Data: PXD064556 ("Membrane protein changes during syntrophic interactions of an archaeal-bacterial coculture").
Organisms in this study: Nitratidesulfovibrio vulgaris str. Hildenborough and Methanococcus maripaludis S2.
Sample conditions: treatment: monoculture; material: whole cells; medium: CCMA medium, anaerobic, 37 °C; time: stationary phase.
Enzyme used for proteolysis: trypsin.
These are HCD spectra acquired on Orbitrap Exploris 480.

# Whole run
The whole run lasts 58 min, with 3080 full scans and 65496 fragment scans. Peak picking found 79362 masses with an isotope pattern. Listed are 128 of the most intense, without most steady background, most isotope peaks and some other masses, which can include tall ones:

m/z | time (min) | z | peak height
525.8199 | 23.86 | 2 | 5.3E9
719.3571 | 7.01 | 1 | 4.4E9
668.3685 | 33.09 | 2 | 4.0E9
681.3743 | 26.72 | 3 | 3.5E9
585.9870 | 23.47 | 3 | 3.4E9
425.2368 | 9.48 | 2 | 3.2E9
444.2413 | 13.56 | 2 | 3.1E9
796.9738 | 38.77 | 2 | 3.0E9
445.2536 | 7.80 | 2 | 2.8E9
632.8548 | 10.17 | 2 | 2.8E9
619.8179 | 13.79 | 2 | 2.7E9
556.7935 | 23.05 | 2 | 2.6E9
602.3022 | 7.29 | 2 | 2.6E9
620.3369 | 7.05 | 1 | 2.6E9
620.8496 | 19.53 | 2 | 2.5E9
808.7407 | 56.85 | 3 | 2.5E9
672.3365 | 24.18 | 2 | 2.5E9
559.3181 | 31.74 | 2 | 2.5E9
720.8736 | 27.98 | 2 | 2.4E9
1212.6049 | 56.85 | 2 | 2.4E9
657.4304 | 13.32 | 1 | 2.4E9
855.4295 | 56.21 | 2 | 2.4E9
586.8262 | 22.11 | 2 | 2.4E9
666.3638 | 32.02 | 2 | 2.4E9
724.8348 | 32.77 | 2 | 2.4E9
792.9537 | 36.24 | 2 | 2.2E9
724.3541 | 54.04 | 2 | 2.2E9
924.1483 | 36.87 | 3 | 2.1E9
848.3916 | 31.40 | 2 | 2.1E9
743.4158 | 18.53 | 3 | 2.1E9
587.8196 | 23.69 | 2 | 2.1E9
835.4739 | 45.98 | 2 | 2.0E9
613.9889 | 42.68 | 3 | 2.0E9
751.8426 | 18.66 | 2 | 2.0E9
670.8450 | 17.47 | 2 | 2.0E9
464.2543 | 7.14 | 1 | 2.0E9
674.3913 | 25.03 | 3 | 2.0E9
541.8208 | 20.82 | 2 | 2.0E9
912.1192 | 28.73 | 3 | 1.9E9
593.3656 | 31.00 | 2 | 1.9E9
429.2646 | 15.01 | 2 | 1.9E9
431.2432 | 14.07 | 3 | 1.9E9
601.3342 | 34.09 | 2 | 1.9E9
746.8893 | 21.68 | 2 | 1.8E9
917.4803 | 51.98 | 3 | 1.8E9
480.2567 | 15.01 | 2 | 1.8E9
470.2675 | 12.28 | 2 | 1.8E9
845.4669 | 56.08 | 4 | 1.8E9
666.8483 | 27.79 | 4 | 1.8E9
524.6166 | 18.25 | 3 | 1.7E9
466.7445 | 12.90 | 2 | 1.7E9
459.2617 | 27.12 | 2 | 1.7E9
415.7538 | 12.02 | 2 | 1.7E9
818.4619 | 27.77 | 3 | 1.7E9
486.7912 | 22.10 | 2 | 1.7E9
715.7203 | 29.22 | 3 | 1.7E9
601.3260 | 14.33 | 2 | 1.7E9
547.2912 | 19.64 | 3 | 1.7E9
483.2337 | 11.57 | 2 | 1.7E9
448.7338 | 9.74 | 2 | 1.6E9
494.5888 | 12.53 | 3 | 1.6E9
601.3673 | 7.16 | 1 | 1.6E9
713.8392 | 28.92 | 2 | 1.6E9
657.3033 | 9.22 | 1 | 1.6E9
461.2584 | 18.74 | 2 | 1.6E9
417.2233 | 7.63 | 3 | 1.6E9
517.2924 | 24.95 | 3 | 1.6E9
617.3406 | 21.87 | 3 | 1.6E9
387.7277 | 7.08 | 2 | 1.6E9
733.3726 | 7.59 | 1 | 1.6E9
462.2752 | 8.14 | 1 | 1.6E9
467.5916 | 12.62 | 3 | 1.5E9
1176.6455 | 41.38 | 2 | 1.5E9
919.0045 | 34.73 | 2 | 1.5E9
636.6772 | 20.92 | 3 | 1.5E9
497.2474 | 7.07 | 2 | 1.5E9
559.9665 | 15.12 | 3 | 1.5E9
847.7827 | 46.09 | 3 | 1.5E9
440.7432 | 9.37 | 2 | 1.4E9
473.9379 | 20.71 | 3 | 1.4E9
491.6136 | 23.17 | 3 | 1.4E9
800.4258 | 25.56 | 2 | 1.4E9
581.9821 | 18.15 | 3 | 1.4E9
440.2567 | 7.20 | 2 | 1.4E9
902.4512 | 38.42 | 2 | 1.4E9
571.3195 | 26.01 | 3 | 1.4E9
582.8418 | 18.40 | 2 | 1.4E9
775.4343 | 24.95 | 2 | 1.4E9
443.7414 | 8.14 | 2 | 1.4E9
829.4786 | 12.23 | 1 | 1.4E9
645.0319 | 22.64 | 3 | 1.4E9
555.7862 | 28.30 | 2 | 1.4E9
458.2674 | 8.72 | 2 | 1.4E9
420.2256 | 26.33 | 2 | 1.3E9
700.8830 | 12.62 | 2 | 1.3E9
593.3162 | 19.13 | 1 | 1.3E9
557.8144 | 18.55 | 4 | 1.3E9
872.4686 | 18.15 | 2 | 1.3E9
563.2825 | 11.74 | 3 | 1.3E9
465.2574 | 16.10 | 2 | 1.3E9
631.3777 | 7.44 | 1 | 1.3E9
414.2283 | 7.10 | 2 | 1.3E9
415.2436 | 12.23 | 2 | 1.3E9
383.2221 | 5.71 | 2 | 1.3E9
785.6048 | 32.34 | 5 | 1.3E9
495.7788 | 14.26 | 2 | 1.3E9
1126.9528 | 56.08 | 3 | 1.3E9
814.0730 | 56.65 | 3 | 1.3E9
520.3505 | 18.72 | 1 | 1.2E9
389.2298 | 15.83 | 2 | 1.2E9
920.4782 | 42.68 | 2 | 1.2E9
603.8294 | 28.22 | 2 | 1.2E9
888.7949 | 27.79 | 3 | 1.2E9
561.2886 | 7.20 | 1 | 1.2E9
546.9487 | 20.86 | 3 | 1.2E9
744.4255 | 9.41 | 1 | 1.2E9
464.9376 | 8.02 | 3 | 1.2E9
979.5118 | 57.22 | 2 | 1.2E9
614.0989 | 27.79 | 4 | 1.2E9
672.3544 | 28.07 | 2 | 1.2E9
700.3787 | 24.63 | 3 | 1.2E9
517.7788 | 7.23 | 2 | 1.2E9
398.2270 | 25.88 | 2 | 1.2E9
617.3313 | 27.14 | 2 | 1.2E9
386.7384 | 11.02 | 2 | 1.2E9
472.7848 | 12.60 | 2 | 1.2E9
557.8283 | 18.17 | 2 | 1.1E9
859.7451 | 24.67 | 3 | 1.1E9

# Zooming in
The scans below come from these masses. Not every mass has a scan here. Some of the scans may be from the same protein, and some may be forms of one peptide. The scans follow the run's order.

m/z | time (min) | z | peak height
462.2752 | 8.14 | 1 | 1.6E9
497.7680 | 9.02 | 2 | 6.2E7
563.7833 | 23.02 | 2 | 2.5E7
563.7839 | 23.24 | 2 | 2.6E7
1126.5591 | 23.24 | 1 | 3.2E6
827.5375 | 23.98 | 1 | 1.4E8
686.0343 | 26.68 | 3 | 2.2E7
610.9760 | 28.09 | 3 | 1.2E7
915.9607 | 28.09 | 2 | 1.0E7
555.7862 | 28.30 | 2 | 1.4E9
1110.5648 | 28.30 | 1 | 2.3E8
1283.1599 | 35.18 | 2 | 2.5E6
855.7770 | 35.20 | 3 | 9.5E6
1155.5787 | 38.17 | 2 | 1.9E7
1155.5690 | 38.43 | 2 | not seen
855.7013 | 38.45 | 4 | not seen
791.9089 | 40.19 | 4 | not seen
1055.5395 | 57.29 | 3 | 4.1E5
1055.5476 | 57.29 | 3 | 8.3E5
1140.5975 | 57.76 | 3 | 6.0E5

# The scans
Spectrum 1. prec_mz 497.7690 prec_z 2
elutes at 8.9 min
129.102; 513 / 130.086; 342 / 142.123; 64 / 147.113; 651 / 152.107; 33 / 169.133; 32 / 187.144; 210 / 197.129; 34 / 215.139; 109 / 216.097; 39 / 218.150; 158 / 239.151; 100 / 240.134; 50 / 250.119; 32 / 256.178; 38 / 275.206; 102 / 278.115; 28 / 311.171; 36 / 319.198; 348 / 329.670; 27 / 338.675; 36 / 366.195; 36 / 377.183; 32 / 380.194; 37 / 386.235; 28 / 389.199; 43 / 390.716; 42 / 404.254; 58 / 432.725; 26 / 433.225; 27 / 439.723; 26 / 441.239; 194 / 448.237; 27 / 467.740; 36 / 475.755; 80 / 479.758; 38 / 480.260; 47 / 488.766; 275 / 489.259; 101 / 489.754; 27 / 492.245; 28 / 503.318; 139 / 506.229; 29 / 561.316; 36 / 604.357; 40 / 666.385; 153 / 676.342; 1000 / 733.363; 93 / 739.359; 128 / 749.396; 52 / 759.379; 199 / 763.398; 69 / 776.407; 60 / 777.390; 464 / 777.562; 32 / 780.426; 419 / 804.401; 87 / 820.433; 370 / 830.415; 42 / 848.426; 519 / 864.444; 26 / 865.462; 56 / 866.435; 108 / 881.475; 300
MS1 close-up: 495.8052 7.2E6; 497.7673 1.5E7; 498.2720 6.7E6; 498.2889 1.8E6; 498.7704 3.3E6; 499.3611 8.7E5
Labelled peaks:
| m/z | ion |
|---|---|
| 129.102 | y1-H2O |
| 130.086 | y1-NH3 |
| 147.113 | y1 |
| 218.150 | y2 |
| 239.151 | b2-NH3 |
| 256.178 | b2 |
| 319.198 | y3 |
| 329.670 | b6-H2O++ |
| 338.675 | b6++ |
| 380.194 | b7-H2O++ |
| 389.199 | b7++ |
| 439.723 | y8-NH3++ |
| 448.237 | y8++ |
| 488.766 | parent-H2O++ |
| 489.259 | parent-NH3++ |
| 561.316 | b5 |
| 676.342 | b6 |
| 739.359 | y7 |
| 749.396 | a7 |
| 759.379 | b7-H2O |
| 777.390 | b7 |
| 820.433 | a8 |
| 830.415 | b8-H2O |
| 848.426 | b8 |
Proposed peptide: VRFTGDTAK
Confidence: firm, 99%
Protein: A-type ATP synthase subunit B (atpB, Q6LYE6)
Another precursor seems to contribute: LTNYVEKK (2+), giving b2 215.139, y2 275.206, y3 404.254, b4 492.245, y4 503.318, y5 666.385, y6 780.426, y7 881.475

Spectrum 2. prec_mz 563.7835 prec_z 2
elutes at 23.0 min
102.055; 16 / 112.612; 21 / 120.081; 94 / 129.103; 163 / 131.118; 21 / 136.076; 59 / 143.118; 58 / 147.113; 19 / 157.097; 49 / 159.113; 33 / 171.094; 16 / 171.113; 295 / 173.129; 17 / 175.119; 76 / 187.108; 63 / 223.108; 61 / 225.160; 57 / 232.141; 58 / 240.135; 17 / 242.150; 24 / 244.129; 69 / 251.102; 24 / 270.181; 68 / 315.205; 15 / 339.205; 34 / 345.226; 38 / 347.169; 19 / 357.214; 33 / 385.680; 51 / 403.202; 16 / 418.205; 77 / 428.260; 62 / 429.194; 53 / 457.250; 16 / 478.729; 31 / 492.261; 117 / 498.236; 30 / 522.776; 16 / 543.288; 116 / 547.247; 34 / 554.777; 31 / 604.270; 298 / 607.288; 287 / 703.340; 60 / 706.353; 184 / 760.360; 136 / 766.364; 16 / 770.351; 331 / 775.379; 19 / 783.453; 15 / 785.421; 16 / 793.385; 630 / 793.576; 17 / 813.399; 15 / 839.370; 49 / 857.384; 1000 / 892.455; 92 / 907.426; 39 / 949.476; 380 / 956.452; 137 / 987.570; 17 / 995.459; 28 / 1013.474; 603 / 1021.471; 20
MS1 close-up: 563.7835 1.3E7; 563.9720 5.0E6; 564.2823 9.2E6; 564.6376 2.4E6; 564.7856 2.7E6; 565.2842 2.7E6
Labelled peaks:
| m/z | ion |
|---|---|
| 129.103 | internal-GV-CO |
| 136.076 | immonium Y |
| 143.118 | a2 |
| 157.097 | internal-GV |
| 159.113 | internal-VS-CO |
| 171.113 | b2 |
| 175.119 | y1 |
| 187.108 | internal-VS |
| 223.108 | internal-SY-CO |
| 232.141 | y2 |
| 244.129 | internal-GVS |
| 251.102 | internal-SY |
| 270.181 | b3 |
| 339.205 | b4-H2O |
| 345.226 | y3 |
| 357.214 | b4 |
| 385.680 | y6++ |
| 428.260 | y4-CH4SO |
| 429.194 | y7++ |
| 478.729 | y8++ |
| 492.261 | y4 |
| 498.236 | y9-H2O++ |
| 543.288 | y5-CH4SO |
| 554.777 | parent-H2O++ |
| 607.288 | y5 |
| 706.353 | y6-CH4SO |
| 770.351 | y6 |
| 793.385 | y7-CH4SO |
| 839.370 | y7-H2O |
| 857.384 | y7 |
| 892.455 | y8-CH4SO |
| 949.476 | y9-CH4SO |
| 956.452 | y8 |
| 995.459 | y9-H2O |
| 1013.474 | y9 |
Proposed peptide: IGVSYDM[+15.9949]LGR
Confidence: firm, 99%
Protein: A-type ATP synthase subunit B (atpB, Q6LYE6)
Another precursor seems to contribute: IQKVTVNFGVGEAGDR (3+), giving b2 242.150, y3 347.169, y4 418.205, y5 547.247, y6 604.270, y7 703.340, y8 760.360, y9 907.426, b9 987.570, y10 1021.471

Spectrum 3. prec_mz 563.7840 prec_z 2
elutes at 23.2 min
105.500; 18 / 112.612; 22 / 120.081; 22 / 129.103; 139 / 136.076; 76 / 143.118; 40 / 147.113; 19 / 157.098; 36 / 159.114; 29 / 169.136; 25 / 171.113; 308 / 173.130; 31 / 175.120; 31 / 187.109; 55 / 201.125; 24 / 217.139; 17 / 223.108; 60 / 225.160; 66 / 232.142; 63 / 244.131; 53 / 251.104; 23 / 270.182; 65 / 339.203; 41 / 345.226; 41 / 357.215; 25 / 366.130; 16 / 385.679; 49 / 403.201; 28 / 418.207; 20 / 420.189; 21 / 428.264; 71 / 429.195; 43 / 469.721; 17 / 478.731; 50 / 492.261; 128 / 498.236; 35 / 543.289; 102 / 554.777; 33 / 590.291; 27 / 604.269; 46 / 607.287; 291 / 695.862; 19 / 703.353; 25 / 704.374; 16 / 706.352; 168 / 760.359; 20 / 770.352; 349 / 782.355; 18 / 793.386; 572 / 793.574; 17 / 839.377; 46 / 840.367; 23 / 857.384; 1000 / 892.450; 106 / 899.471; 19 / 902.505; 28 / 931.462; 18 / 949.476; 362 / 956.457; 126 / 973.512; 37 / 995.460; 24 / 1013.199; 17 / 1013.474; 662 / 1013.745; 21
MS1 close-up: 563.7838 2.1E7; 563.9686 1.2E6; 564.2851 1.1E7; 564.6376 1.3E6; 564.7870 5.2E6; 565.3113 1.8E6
The same precursor as scan 2 and at about the same time. Recurring here: that scan's y5, y6, y6++, y7, y7++, y8, y8++ and y9.
Labelled peaks:
| m/z | ion |
|---|---|
| 129.103 | internal-GV-CO |
| 136.076 | immonium Y |
| 143.118 | a2 |
| 157.098 | internal-GV |
| 159.114 | internal-VS-CO |
| 171.113 | b2 |
| 175.120 | y1 |
| 187.109 | internal-VS |
| 223.108 | internal-SY-CO |
| 232.142 | y2 |
| 244.131 | internal-GVS |
| 251.104 | internal-SY |
| 270.182 | b3 |
| 339.203 | b4-H2O |
| 345.226 | y3 |
| 357.215 | b4 |
| 366.130 | internal-SYD |
| 385.679 | y6++ |
| 420.189 | y7-H2O++ |
| 428.264 | y4-CH4SO |
| 429.195 | y7++ |
| 469.721 | y8-H2O++ |
| 478.731 | y8++ |
| 492.261 | y4 |
| 498.236 | y9-H2O++ |
| 543.289 | y5-CH4SO |
| 554.777 | parent-H2O++ |
| 607.287 | y5 |
| 706.352 | y6-CH4SO |
| 770.352 | y6 |
| 793.386 | y7-CH4SO |
| 839.377 | y7-H2O |
| 857.384 | y7 |
| 892.450 | y8-CH4SO |
| 949.476 | y9-CH4SO |
| 956.457 | y8 |
| 995.460 | y9-H2O |
| 1013.474 | y9 |
Proposed peptide: IGVSYDM[+15.9949]LGR
Confidence: firm, 99%
Protein: A-type ATP synthase subunit B (atpB, Q6LYE6)

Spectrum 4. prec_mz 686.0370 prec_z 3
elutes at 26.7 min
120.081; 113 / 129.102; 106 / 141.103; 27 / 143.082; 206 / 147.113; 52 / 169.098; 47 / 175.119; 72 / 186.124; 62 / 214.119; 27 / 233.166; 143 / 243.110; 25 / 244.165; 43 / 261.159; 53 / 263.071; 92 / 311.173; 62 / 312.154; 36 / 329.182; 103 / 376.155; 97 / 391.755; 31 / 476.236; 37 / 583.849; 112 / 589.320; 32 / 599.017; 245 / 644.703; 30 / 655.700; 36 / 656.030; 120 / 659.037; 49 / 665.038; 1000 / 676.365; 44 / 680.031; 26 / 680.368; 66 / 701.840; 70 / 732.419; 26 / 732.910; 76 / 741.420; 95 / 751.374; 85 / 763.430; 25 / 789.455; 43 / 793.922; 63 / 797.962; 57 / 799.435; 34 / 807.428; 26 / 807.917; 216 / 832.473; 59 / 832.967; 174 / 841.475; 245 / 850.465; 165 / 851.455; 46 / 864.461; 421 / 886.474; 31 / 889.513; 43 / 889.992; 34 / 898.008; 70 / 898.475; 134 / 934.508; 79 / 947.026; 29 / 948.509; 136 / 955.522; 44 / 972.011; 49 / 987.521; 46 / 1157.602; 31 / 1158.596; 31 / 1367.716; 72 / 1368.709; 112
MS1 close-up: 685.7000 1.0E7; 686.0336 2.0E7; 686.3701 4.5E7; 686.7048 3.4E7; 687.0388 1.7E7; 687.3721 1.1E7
Labelled peaks:
| m/z | ion |
|---|---|
| 120.081 | immonium F |
| 129.102 | y1-H2O |
| 147.113 | y1 |
| 233.166 | a2 |
| 261.159 | b2 |
| 476.236 | y4 |
| 589.320 | y5 |
| 1367.716 | y13 |
| 1368.709 | y13 iso1 |
Proposed peptide: IFNGAGKPLDGGPEIIAEEK isolated at M+1
Confidence: fair, 65%
Protein: A-type ATP synthase subunit B (atpB, Q6LYE6), if the peptide is right

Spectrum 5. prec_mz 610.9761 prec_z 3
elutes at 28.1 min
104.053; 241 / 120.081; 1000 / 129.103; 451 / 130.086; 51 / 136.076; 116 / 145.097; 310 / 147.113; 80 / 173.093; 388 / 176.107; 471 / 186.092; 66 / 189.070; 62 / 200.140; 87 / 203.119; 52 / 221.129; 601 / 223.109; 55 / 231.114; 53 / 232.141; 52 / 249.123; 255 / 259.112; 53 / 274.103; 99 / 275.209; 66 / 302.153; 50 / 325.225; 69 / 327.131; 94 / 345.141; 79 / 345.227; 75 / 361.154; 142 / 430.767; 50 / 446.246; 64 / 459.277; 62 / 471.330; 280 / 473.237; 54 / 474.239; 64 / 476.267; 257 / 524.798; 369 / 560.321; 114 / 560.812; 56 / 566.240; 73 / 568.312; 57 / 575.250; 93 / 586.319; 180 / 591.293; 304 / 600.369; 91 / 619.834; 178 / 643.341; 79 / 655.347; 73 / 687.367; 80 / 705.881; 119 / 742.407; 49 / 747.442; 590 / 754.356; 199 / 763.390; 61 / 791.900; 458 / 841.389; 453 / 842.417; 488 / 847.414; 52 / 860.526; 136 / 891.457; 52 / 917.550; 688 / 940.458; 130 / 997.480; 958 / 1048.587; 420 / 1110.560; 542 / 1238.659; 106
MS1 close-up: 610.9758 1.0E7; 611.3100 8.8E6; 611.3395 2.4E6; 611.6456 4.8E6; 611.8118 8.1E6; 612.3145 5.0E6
Labelled peaks:
| m/z | ion |
|---|---|
| 104.053 | immonium M |
| 120.081 | immonium F |
| 136.076 | immonium Y |
| 145.097 | internal-TA-CO |
| 173.093 | internal-TA |
| 200.140 | internal-AK |
| 221.129 | a2 |
| 231.114 | b2-H2O |
| 232.141 | y2 |
| 249.123 | b2 |
| 274.103 | internal-TGD |
| 302.153 | internal-MLG |
| 345.141 | internal-GDTA |
| 345.227 | y3 |
| 476.267 | y4 |
| 575.250 | b6-H2O |
| 591.293 | y5 |
| 619.834 | y11++ |
| 655.347 | y12++ |
| 705.881 | y13++ |
| 754.356 | y6 |
| 763.390 | y14++ |
| 791.900 | y15++ |
| 841.389 | y7 |
| 842.417 | y16++ |
| 891.457 | b9 |
| 940.458 | y8 |
| 997.480 | y9 |
| 1110.560 | y10 |
| 1238.659 | y11 |
Proposed peptide: FTGDTAKIGVSYDMLGR
Confidence: firm, 99%
Protein: A-type ATP synthase subunit B (atpB, Q6LYE6)

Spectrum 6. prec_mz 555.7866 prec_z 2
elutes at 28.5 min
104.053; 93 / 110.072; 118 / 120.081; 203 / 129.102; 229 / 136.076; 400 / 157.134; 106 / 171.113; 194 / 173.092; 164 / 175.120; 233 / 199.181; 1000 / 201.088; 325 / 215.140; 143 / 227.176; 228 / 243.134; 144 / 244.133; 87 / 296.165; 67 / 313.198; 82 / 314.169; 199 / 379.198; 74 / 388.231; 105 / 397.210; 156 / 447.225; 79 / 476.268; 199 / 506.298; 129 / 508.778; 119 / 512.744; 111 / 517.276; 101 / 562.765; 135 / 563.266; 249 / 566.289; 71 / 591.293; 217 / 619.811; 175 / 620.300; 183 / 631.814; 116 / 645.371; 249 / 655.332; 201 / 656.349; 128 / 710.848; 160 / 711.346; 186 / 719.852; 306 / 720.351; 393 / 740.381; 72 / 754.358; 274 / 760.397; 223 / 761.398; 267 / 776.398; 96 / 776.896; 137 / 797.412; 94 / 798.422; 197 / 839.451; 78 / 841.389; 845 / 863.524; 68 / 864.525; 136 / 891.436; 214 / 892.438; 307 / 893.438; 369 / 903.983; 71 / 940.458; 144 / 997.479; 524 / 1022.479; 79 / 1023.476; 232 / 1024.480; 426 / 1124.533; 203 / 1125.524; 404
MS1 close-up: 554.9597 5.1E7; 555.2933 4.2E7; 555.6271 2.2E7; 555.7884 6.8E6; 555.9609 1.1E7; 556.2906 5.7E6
Compared with scan 2, this peptide measures about 15.99 Da lighter. Shared peaks include scan 2's b2 and y1. Moved by the same mass: scan 2's y4 to 476.268, y5 to 591.293, y6 to 754.358, y7 to 841.389, y8 to 940.458.
Labelled peaks:
| m/z | ion |
|---|---|
| 104.053 | immonium M |
| 136.076 | immonium Y |
| 171.113 | b2 |
| 175.120 | y1 |
| 476.268 | y4 |
| 591.293 | y5 |
| 754.358 | y6 |
| 841.389 | y7 |
| 940.458 | y8 |
| 997.479 | y9 |
Proposed peptide: IGVSYDMLGR
Confidence: firm, 99%
Protein: A-type ATP synthase subunit B (atpB, Q6LYE6)
Another precursor seems to contribute: IIEALTMMDKENVR (3+), giving b2 227.176, y3 388.231, y4 517.276, y5 645.371, y6 760.397, y7 891.436, y8 1022.479

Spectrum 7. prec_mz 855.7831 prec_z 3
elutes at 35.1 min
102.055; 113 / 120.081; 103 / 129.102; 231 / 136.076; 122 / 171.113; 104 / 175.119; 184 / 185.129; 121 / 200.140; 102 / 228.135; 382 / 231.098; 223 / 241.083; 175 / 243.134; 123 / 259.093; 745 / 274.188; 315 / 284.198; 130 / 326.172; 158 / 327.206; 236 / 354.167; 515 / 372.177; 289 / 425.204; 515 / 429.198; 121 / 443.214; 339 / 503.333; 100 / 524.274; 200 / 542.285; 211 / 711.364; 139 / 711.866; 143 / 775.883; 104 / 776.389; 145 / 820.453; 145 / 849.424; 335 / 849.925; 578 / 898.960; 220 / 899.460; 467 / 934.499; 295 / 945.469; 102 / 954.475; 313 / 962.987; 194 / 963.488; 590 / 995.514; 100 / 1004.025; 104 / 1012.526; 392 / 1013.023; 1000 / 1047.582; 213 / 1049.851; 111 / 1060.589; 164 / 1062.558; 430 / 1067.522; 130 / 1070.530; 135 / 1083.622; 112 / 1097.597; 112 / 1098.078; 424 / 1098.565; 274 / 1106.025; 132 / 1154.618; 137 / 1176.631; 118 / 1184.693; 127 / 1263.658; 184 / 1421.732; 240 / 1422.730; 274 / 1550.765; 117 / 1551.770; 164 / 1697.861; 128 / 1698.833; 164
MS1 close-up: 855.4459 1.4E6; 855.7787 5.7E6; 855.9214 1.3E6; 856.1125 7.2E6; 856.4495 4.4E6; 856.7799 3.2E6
Labelled peaks:
| m/z | ion |
|---|---|
| 102.055 | a1 |
| 120.081 | immonium F |
| 171.113 | internal-AV |
| 175.119 | y1 |
| 185.129 | internal-IA |
| 200.140 | internal-VQ-CO |
| 228.135 | internal-VQ |
| 231.098 | a2 |
| 241.083 | b2-H2O |
| 243.134 | internal-EI |
| 259.093 | b2 |
| 274.188 | y2 |
| 284.198 | internal-IAV |
| 327.206 | internal-VVQ |
| 354.167 | b3-H2O |
| 372.177 | b3 |
| 425.204 | b4-H2O |
| 443.214 | b4 |
| 503.333 | y4 |
| 524.274 | b5-H2O |
| 542.285 | b5 |
| 711.364 | y13++ |
| 711.866 | y13++ iso1 |
| 775.883 | y14++ |
| 776.389 | y14++ iso1 |
| 820.453 | y7 |
| 849.424 | y15++ |
| 849.925 | y15++ iso1 |
| 898.960 | y16++ |
| 899.460 | y16++ iso1 |
| 934.499 | y8 |
| 954.475 | y17-NH3++ |
| 962.987 | y17++ |
| 1012.526 | y18++ |
| 1047.582 | y9 |
| 1176.631 | y10 |
| 1263.658 | y11 |
| 1421.732 | y13 |
| 1422.730 | y13 iso1 |
| 1550.765 | y14 |
| 1551.770 | y14 iso1 |
| 1697.861 | y15 |
Proposed peptide: EEIAVVQVFEGTSELNTSETKVR
Confidence: good, 90%
Protein: A-type ATP synthase subunit B (atpB, Q6LYE6)

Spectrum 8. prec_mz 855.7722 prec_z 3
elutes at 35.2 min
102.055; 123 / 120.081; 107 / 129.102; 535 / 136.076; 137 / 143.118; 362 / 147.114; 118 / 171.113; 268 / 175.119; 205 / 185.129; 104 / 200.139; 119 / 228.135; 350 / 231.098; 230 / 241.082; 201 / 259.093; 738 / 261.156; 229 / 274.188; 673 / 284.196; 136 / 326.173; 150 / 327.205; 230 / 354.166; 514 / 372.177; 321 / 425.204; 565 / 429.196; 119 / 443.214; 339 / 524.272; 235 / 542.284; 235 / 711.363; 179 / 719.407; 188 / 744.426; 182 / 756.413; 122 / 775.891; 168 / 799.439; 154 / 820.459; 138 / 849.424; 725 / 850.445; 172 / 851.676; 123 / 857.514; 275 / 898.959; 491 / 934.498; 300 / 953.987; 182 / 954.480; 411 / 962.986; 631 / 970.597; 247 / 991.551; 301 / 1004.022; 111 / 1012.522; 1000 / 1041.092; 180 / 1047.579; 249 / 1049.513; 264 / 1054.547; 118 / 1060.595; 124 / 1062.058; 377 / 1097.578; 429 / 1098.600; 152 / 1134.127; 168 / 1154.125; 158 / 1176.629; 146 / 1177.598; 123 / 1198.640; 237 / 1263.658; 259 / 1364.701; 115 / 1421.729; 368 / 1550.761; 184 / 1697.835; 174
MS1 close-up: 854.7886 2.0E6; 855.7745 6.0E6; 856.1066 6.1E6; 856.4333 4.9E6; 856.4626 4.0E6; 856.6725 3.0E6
Same precursor as scan 7 and at about the same time. Recurring here: scan 7's y13++, y14, y14++, y15, y15++, y16++, y17++ and y18++.
Labelled peaks:
| m/z | ion |
|---|---|
| 102.055 | a1 |
| 120.081 | immonium F |
| 143.118 | internal-AV-CO |
| 171.113 | internal-AV |
| 175.119 | y1 |
| 185.129 | internal-IA |
| 200.139 | internal-VQ-CO |
| 228.135 | internal-VQ |
| 231.098 | a2 |
| 241.082 | b2-H2O |
| 259.093 | b2 |
| 274.188 | y2 |
| 284.196 | internal-IAV |
| 327.205 | internal-VVQ |
| 354.166 | b3-H2O |
| 372.177 | b3 |
| 425.204 | b4-H2O |
| 443.214 | b4 |
| 524.272 | b5-H2O |
| 542.284 | b5 |
| 711.363 | y13++ |
| 719.407 | y6 |
| 775.891 | y14++ |
| 820.459 | y7 |
| 849.424 | y15++ |
| 898.959 | y16++ |
| 934.498 | y8 |
| 953.987 | y17-H2O++ |
| 954.480 | y17-NH3++ |
| 962.986 | y17++ |
| 1012.522 | y18++ |
| 1047.579 | y9 |
| 1062.058 | y19++ |
| 1097.578 | y20++ |
| 1154.125 | y21++ |
| 1176.629 | y10 |
| 1263.658 | y11 |
| 1364.701 | y12 |
| 1421.729 | y13 |
| 1550.761 | y14 |
| 1697.835 | y15 |
Proposed peptide: EEIAVVQVFEGTSELNTSETKVR
Confidence: firm, 99%
Protein: A-type ATP synthase subunit B (atpB, Q6LYE6)

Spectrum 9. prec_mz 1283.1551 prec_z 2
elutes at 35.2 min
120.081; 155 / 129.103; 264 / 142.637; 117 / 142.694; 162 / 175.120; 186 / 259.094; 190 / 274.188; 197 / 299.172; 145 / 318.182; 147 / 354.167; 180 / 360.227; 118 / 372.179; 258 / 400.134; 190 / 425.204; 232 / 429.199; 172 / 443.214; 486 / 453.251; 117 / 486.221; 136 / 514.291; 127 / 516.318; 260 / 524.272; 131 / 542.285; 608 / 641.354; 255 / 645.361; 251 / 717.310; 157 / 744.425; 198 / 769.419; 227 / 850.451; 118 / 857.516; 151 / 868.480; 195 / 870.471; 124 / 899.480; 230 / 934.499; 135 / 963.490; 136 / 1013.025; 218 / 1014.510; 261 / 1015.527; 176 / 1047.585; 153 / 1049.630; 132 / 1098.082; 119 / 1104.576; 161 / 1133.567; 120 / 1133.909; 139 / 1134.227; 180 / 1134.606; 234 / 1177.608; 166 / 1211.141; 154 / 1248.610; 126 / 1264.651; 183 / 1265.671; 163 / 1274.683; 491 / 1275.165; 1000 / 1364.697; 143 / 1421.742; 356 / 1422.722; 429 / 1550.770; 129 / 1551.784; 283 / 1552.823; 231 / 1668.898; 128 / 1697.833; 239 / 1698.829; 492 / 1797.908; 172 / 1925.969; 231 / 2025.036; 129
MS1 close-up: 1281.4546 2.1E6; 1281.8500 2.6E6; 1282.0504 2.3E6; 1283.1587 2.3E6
Same neutral mass as scan 8, at another charge and at about the same time. The peaks in common include that scan's y1, y2, y8, y9, y12, y13, y14 and y15.
Labelled peaks:
| m/z | ion |
|---|---|
| 120.081 | immonium F |
| 175.120 | y1 |
| 259.094 | b2 |
| 274.188 | y2 |
| 354.167 | b3-H2O |
| 372.179 | b3 |
| 425.204 | b4-H2O |
| 443.214 | b4 |
| 514.291 | a5 |
| 524.272 | b5-H2O |
| 542.285 | b5 |
| 641.354 | b6 |
| 769.419 | b7 |
| 868.480 | b8 |
| 934.499 | y8 |
| 1047.585 | y9 |
| 1364.697 | y12 |
| 1421.742 | y13 |
| 1550.770 | y14 |
| 1697.833 | y15 |
Proposed peptide: EEIAVVQVFEGTSELNTSETKVR
Confidence: firm, 99%
Protein: A-type ATP synthase subunit B (atpB, Q6LYE6)

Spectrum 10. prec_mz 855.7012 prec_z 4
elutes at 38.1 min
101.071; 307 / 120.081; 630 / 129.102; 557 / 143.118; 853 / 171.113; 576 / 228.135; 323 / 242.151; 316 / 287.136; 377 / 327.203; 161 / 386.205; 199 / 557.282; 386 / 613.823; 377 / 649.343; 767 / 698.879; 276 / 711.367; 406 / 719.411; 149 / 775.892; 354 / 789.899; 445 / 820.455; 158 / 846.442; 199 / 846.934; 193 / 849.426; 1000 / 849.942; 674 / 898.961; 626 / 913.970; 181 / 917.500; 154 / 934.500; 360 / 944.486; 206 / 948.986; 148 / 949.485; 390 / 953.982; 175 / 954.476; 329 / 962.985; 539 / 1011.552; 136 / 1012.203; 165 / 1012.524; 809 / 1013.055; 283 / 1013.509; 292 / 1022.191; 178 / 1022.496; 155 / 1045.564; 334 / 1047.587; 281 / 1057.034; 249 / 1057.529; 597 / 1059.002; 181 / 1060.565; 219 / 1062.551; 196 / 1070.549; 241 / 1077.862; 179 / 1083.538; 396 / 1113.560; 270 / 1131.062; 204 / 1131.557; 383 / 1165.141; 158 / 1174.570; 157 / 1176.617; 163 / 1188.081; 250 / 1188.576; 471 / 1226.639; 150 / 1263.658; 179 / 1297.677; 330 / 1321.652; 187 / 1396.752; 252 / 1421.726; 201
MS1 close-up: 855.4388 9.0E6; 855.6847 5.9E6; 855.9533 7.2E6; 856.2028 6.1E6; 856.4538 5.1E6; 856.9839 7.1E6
Relative to scan 7, the neutral mass is about 854.45 Da heavier. The peaks in common include scan 7's y11, y13, y13++, y14++, y15++, y16++, y17++ and y18++. Moved by the same mass: that scan's b2 to 1113.560 (b10 here), b3 to 1226.639 (b11 here), b4 to 1297.677 (b12 here), b5 to 1396.752 (b13 here).
Labelled peaks:
| m/z | ion |
|---|---|
| 101.071 | immonium Q |
| 120.081 | immonium F |
| 143.118 | internal-AV-CO |
| 171.113 | internal-AV |
| 228.135 | internal-QV |
| 287.136 | b3 |
| 327.203 | internal-VVQ |
| 386.205 | b4 |
| 557.282 | b10++ |
| 613.823 | b11++ |
| 649.343 | b12++ |
| 698.879 | b13++ |
| 711.367 | y13++ |
| 719.411 | y6 |
| 775.892 | y14++ |
| 820.455 | y7 |
| 849.426 | y15++ |
| 898.961 | y16++ |
| 934.500 | y8 |
| 953.982 | y17-H2O++ |
| 954.476 | y17-NH3++ |
| 962.985 | y17++ |
| 1012.203 | y27+++ |
| 1012.524 | y18++ |
| 1047.587 | y9 |
| 1070.549 | b20-NH3++ |
| 1113.560 | b10 |
| 1176.617 | y10 |
| 1226.639 | b11 |
| 1263.658 | y11 |
| 1297.677 | b12 |
| 1396.752 | b13 |
| 1421.726 | y13 |
Proposed peptide: TGQVLEAREEIAVVQVFEGTSELNTSETKVR
Confidence: firm, 99%
Protein: A-type ATP synthase subunit B (atpB, Q6LYE6)

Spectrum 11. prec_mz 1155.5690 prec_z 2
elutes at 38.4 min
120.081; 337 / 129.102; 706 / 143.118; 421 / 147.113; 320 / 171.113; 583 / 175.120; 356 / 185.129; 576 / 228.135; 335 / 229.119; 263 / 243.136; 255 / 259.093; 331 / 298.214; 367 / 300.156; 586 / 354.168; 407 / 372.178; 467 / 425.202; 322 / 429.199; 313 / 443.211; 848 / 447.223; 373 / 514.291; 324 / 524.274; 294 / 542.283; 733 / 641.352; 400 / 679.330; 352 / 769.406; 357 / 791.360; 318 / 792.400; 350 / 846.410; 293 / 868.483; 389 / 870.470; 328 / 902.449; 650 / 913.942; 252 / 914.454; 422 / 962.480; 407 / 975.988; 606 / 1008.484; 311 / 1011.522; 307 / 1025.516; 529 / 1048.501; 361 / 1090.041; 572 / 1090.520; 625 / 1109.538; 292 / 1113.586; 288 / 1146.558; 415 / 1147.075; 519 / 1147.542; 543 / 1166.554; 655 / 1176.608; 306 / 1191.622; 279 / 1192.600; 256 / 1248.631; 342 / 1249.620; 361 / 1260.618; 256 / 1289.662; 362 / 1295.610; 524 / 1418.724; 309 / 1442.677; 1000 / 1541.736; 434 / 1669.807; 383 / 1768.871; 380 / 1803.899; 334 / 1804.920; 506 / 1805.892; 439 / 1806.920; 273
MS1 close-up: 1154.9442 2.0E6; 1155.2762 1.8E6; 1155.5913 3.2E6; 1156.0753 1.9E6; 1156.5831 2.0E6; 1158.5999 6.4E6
Relative to scan 8, the neutral mass is about 255.17 Da lighter. Recurring here: that scan's b2, b3, b4 and b5. Moved by the same mass: that scan's y8 to 679.330 (y6 here), y9 to 792.400 (y7 here), y11 to 1008.484 (y9 here), y12 to 1109.538 (y10 here), y13 to 1166.554 (y11 here).
Labelled peaks:
| m/z | ion |
|---|---|
| 120.081 | immonium F |
| 129.102 | y1-H2O |
| 143.118 | internal-AV-CO |
| 147.113 | y1 |
| 171.113 | internal-AV |
| 185.129 | internal-IA |
| 228.135 | internal-VQ |
| 243.136 | internal-EI |
| 259.093 | b2 |
| 354.168 | b3-H2O |
| 372.178 | b3 |
| 425.202 | b4-H2O |
| 443.211 | b4 |
| 514.291 | a5 |
| 524.274 | b5-H2O |
| 542.283 | b5 |
| 641.352 | b6 |
| 679.330 | y6 |
| 769.406 | b7 |
| 792.400 | y7 |
| 868.483 | b8 |
| 1008.484 | y9 |
| 1109.538 | y10 |
| 1146.558 | parent-H2O++ |
| 1147.075 | parent-NH3++ |
| 1166.554 | y11 |
| 1295.610 | y12 |
| 1442.677 | y13 |
| 1541.736 | y14 |
| 1669.807 | y15 |
| 1768.871 | y16 |
Proposed peptide: EEIAVVQVFEGTSELNTSETK
Confidence: firm, 99%
Protein: A-type ATP synthase subunit B (atpB, Q6LYE6)

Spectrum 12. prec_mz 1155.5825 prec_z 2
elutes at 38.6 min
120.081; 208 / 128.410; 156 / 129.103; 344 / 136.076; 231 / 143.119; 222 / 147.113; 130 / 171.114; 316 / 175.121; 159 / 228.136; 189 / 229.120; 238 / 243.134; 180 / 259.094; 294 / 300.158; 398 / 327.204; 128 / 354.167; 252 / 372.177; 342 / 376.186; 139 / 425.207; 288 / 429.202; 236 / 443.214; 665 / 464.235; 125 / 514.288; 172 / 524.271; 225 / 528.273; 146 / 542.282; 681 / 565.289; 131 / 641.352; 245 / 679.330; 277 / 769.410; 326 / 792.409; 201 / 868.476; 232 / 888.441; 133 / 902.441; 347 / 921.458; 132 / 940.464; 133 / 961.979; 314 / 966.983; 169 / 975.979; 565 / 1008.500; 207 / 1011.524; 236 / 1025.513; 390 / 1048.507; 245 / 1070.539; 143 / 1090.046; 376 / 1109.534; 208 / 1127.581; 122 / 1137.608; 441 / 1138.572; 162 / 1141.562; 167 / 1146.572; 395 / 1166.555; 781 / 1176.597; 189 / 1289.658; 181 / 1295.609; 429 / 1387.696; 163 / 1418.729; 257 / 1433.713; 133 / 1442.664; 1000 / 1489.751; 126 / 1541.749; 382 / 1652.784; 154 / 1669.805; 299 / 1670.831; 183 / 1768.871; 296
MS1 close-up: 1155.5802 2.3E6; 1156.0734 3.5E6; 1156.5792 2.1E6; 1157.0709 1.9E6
Same precursor as scan 11 and at about the same time. Recurring here: scan 11's y9, y10, y11, y12, y13, y14, y15 and y16.
Labelled peaks:
| m/z | ion |
|---|---|
| 120.081 | immonium F |
| 129.103 | y1-H2O |
| 143.119 | internal-AV-CO |
| 147.113 | y1 |
| 171.114 | internal-AV |
| 228.136 | internal-VQ |
| 243.134 | internal-EI |
| 259.094 | b2 |
| 327.204 | internal-VVQ |
| 354.167 | b3-H2O |
| 372.177 | b3 |
| 376.186 | internal-VFE |
| 425.207 | b4-H2O |
| 443.214 | b4 |
| 464.235 | y4 |
| 514.288 | a5 |
| 524.271 | b5-H2O |
| 542.282 | b5 |
| 565.289 | y5 |
| 641.352 | b6 |
| 679.330 | y6 |
| 769.410 | b7 |
| 792.409 | y7 |
| 868.476 | b8 |
| 921.458 | y8 |
| 1008.500 | y9 |
| 1109.534 | y10 |
| 1146.572 | parent-H2O++ |
| 1166.555 | y11 |
| 1295.609 | y12 |
| 1442.664 | y13 |
| 1541.749 | y14 |
| 1652.784 | y15-NH3 |
| 1669.805 | y15 |
| 1768.871 | y16 |
Proposed peptide: EEIAVVQVFEGTSELNTSETK
Confidence: firm, 99%
Protein: A-type ATP synthase subunit B (atpB, Q6LYE6)

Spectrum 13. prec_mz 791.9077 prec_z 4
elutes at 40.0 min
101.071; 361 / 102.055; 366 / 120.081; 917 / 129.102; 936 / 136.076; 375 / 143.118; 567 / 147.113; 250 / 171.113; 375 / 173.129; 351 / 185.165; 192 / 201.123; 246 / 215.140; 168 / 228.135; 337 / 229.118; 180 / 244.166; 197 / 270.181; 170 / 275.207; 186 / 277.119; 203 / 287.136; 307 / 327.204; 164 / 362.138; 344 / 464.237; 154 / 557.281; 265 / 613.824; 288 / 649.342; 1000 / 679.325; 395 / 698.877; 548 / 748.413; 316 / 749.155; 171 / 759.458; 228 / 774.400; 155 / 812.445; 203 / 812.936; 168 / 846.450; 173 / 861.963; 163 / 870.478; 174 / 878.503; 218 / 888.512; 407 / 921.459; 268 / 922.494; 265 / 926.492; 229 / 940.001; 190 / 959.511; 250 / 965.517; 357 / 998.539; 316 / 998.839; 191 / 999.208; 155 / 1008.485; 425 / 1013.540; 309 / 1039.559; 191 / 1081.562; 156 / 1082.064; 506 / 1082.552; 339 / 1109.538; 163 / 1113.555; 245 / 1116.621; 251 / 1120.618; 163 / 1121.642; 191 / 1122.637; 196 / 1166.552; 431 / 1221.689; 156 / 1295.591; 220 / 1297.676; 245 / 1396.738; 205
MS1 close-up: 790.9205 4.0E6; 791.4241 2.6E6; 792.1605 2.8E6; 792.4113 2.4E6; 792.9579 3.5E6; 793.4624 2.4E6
Compared with scan 10, this peptide measures about 255.17 Da lighter. Shared peaks include that scan's b3, b10, b10++, b11++, b12, b12++, b13 and b13++. Shifted by that mass: scan 10's y6 to 464.237 (y4 here), y8 to 679.325 (y6 here), y10 to 921.459 (y8 here), y11 to 1008.485 (y9 here), y13 to 1166.552 (y11 here).
Labelled peaks:
| m/z | ion |
|---|---|
| 101.071 | immonium Q |
| 102.055 | immonium E |
| 120.081 | immonium F |
| 129.102 | y1-H2O |
| 143.118 | internal-AV-CO |
| 147.113 | y1 |
| 171.113 | internal-AV |
| 228.135 | internal-QV |
| 270.181 | internal-AVV |
| 277.119 | internal-FE |
| 287.136 | b3 |
| 327.204 | internal-VVQ |
| 464.237 | y4 |
| 557.281 | b10++ |
| 613.824 | b11++ |
| 649.342 | b12++ |
| 679.325 | y6 |
| 698.877 | b13++ |
| 748.413 | b14++ |
| 774.400 | y7-H2O |
| 812.445 | b15++ |
| 861.963 | b16++ |
| 921.459 | y8 |
| 926.492 | b17-H2O++ |
| 1008.485 | y9 |
| 1082.064 | y20-H2O++ |
| 1082.552 | y20-NH3++ |
| 1109.538 | y10 |
| 1113.555 | b10 |
| 1166.552 | y11 |
| 1295.591 | y12 |
| 1297.676 | b12 |
| 1396.738 | b13 |
Proposed peptide: TGQVLEAREEIAVVQVFEGTSELNTSETK
Confidence: firm, 99%
Protein: A-type ATP synthase subunit B (atpB, Q6LYE6)

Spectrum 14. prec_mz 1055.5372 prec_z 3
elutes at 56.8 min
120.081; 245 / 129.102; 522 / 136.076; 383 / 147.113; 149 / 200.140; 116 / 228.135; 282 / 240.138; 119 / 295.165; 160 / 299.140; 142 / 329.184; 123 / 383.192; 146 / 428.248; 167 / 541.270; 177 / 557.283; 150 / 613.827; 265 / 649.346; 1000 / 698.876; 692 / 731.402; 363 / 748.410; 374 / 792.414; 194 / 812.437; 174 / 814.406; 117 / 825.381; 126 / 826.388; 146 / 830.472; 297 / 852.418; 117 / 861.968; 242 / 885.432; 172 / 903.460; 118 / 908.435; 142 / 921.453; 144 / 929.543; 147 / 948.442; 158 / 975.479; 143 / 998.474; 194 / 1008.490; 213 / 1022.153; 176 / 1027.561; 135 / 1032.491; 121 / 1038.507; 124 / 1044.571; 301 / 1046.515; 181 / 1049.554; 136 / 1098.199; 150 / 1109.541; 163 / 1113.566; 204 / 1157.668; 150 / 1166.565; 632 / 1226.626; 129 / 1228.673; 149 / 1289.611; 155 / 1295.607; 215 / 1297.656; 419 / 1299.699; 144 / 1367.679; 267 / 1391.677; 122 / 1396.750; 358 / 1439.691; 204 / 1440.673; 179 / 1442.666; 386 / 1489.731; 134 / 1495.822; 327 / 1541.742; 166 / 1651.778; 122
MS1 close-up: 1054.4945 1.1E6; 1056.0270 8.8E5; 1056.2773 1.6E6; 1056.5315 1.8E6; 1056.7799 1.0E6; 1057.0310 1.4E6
The same neutral mass as scan 13, at another charge, but 17 min later. The peaks in common include that scan's b15++, b16++, y1, y8, y9, y10, y11 and y12.
Labelled peaks:
| m/z | ion |
|---|---|
| 120.081 | immonium F |
| 129.102 | y1-H2O |
| 147.113 | y1 |
| 200.140 | internal-QV-CO |
| 228.135 | internal-QV |
| 329.184 | internal-LNT |
| 428.248 | b8++ |
| 557.283 | b10++ |
| 613.827 | b11++ |
| 649.346 | b12++ |
| 698.876 | b13++ |
| 748.410 | b14++ |
| 792.414 | y7 |
| 812.437 | b15++ |
| 826.388 | y15-H2O++ |
| 861.968 | b16++ |
| 903.460 | y8-H2O |
| 921.453 | y8 |
| 1008.490 | y9 |
| 1049.554 | parent-H2O+++ |
| 1109.541 | y10 |
| 1113.566 | b10 |
| 1166.565 | y11 |
| 1226.626 | b11 |
| 1295.607 | y12 |
| 1297.656 | b12 |
| 1396.750 | b13 |
| 1442.666 | y13 |
| 1495.822 | b14 |
| 1541.742 | y14 |
| 1651.778 | y15-H2O |
Proposed peptide: TGQVLEAREEIAVVQVFEGTSELNTSETK
Confidence: firm, 98%
Protein: A-type ATP synthase subunit B (atpB, Q6LYE6)

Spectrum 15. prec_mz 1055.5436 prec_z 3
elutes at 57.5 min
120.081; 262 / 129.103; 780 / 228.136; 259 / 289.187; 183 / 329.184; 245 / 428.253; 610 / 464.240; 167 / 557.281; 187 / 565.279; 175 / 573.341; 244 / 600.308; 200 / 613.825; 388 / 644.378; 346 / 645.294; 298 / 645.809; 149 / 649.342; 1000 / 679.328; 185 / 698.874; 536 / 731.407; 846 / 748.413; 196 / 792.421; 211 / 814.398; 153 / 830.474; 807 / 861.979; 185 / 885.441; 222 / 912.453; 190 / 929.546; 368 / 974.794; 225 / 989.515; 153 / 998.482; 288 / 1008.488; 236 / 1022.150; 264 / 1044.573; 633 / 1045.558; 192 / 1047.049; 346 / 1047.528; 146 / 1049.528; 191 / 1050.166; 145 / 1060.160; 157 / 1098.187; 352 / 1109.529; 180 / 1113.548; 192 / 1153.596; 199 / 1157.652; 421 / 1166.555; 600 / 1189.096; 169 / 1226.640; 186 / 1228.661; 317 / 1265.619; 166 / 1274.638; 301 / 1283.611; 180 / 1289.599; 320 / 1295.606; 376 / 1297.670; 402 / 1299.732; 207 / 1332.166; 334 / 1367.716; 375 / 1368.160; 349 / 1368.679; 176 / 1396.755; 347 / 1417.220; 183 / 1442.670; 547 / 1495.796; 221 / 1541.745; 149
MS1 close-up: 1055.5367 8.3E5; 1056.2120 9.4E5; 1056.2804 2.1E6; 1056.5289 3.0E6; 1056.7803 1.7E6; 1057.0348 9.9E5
Same neutral mass as scan 13, at another charge, but 17 min later. Recurring here: scan 13's b14++, b16++, y4, y6, y9, y10, y11 and y12.
Labelled peaks:
| m/z | ion |
|---|---|
| 120.081 | immonium F |
| 129.103 | y1-H2O |
| 329.184 | internal-LNT |
| 464.240 | y4 |
| 557.281 | b10++ |
| 565.279 | y5 |
| 613.825 | b11++ |
| 649.342 | b12++ |
| 679.328 | y6 |
| 698.874 | b13++ |
| 748.413 | b14++ |
| 792.421 | y7 |
| 861.979 | b16++ |
| 1008.488 | y9 |
| 1049.528 | parent-H2O+++ |
| 1109.529 | y10 |
| 1113.548 | b10 |
| 1166.555 | y11 |
| 1226.640 | b11 |
| 1295.606 | y12 |
| 1297.670 | b12 |
| 1396.755 | b13 |
| 1442.670 | y13 |
| 1495.796 | b14 |
| 1541.745 | y14 |
Proposed peptide: TGQVLEAREEIAVVQVFEGTSELNTSETK
Confidence: firm, 99%
Protein: A-type ATP synthase subunit B (atpB, Q6LYE6)

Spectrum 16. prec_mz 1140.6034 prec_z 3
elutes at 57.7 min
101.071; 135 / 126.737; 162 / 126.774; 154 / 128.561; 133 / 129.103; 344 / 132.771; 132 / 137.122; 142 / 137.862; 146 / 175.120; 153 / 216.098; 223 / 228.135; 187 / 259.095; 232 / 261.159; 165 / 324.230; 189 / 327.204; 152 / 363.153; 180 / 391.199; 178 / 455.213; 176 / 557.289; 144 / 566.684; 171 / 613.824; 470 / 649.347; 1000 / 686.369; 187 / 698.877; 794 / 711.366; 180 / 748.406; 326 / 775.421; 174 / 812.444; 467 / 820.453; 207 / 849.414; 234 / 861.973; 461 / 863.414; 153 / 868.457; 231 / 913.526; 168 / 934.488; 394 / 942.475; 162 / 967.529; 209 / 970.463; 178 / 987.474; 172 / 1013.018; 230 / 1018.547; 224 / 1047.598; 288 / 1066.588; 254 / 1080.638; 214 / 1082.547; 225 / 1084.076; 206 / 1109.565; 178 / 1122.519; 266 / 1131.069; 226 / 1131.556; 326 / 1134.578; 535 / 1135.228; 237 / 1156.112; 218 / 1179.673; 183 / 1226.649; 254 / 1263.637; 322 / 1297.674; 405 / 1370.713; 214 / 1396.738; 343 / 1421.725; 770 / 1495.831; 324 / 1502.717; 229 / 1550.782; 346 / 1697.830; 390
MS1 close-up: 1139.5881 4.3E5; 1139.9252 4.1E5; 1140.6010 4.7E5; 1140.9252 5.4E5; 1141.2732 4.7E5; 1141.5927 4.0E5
The same neutral mass as scan 10, at another charge, but 20 min later. The peaks in common include scan 10's b13++, y7, y8, y9, y11, y13, y13++ and y15++.
Labelled peaks:
| m/z | ion |
|---|---|
| 101.071 | immonium Q |
| 175.120 | y1 |
| 216.098 | internal-NT |
| 228.135 | internal-QV |
| 259.095 | internal-EE |
| 327.204 | internal-VVQ |
| 557.289 | b10++ |
| 613.824 | b11++ |
| 649.347 | b12++ |
| 698.877 | b13++ |
| 711.366 | y13++ |
| 748.406 | b14++ |
| 812.444 | b15++ |
| 820.453 | y7 |
| 849.414 | y15++ |
| 861.973 | b16++ |
| 934.488 | y8 |
| 1047.598 | y9 |
| 1134.578 | parent-H2O+++ |
| 1226.649 | b11 |
| 1263.637 | y11 |
| 1297.674 | b12 |
| 1396.738 | b13 |
| 1421.725 | y13 |
| 1495.831 | b14 |
| 1550.782 | y14 |
| 1697.830 | y15 |
Proposed peptide: TGQVLEAREEIAVVQVFEGTSELNTSETKVR
Confidence: good, 90%
Protein: A-type ATP synthase subunit B (atpB, Q6LYE6)

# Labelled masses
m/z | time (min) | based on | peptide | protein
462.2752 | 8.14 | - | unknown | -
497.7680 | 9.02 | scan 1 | VRFTGDTAK | atpB
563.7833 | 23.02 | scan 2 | IGVSYDM[+15.9949]LGR | atpB
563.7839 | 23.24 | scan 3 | IGVSYDM[+15.9949]LGR | atpB
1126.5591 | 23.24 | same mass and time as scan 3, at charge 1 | IGVSYDM[+15.9949]LGR | atpB
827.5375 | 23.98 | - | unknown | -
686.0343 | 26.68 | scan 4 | IFNGAGKPLDGGPEIIAEEK isolated at M+1 (uncertain) | atpB, if the peptide is right
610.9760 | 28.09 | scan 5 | FTGDTAKIGVSYDMLGR | atpB
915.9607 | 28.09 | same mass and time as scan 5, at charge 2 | FTGDTAKIGVSYDMLGR | atpB
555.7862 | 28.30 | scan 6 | IGVSYDMLGR | atpB
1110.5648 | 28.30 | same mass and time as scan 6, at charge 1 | IGVSYDMLGR | atpB
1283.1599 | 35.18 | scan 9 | EEIAVVQVFEGTSELNTSETKVR | atpB
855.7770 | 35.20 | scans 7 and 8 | EEIAVVQVFEGTSELNTSETKVR | atpB
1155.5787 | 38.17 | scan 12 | EEIAVVQVFEGTSELNTSETK | atpB
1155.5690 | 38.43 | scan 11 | EEIAVVQVFEGTSELNTSETK | atpB
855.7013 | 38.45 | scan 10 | TGQVLEAREEIAVVQVFEGTSELNTSETKVR | atpB
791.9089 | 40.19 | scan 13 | TGQVLEAREEIAVVQVFEGTSELNTSETK | atpB
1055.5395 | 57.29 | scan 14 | TGQVLEAREEIAVVQVFEGTSELNTSETK | atpB
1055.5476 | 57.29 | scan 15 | TGQVLEAREEIAVVQVFEGTSELNTSETK | atpB
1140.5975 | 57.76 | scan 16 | TGQVLEAREEIAVVQVFEGTSELNTSETKVR | atpB

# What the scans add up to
- Scans 1, 2, 3, 5, 6, 7, 8, 9, 10, 11, 12, 13, 14, 15 and 16: 7 peptides of A-type ATP synthase subunit B (atpB, Q6LYE6). These scans cover residues 46-93 of its 462 residues. Scan 4 may belong here too.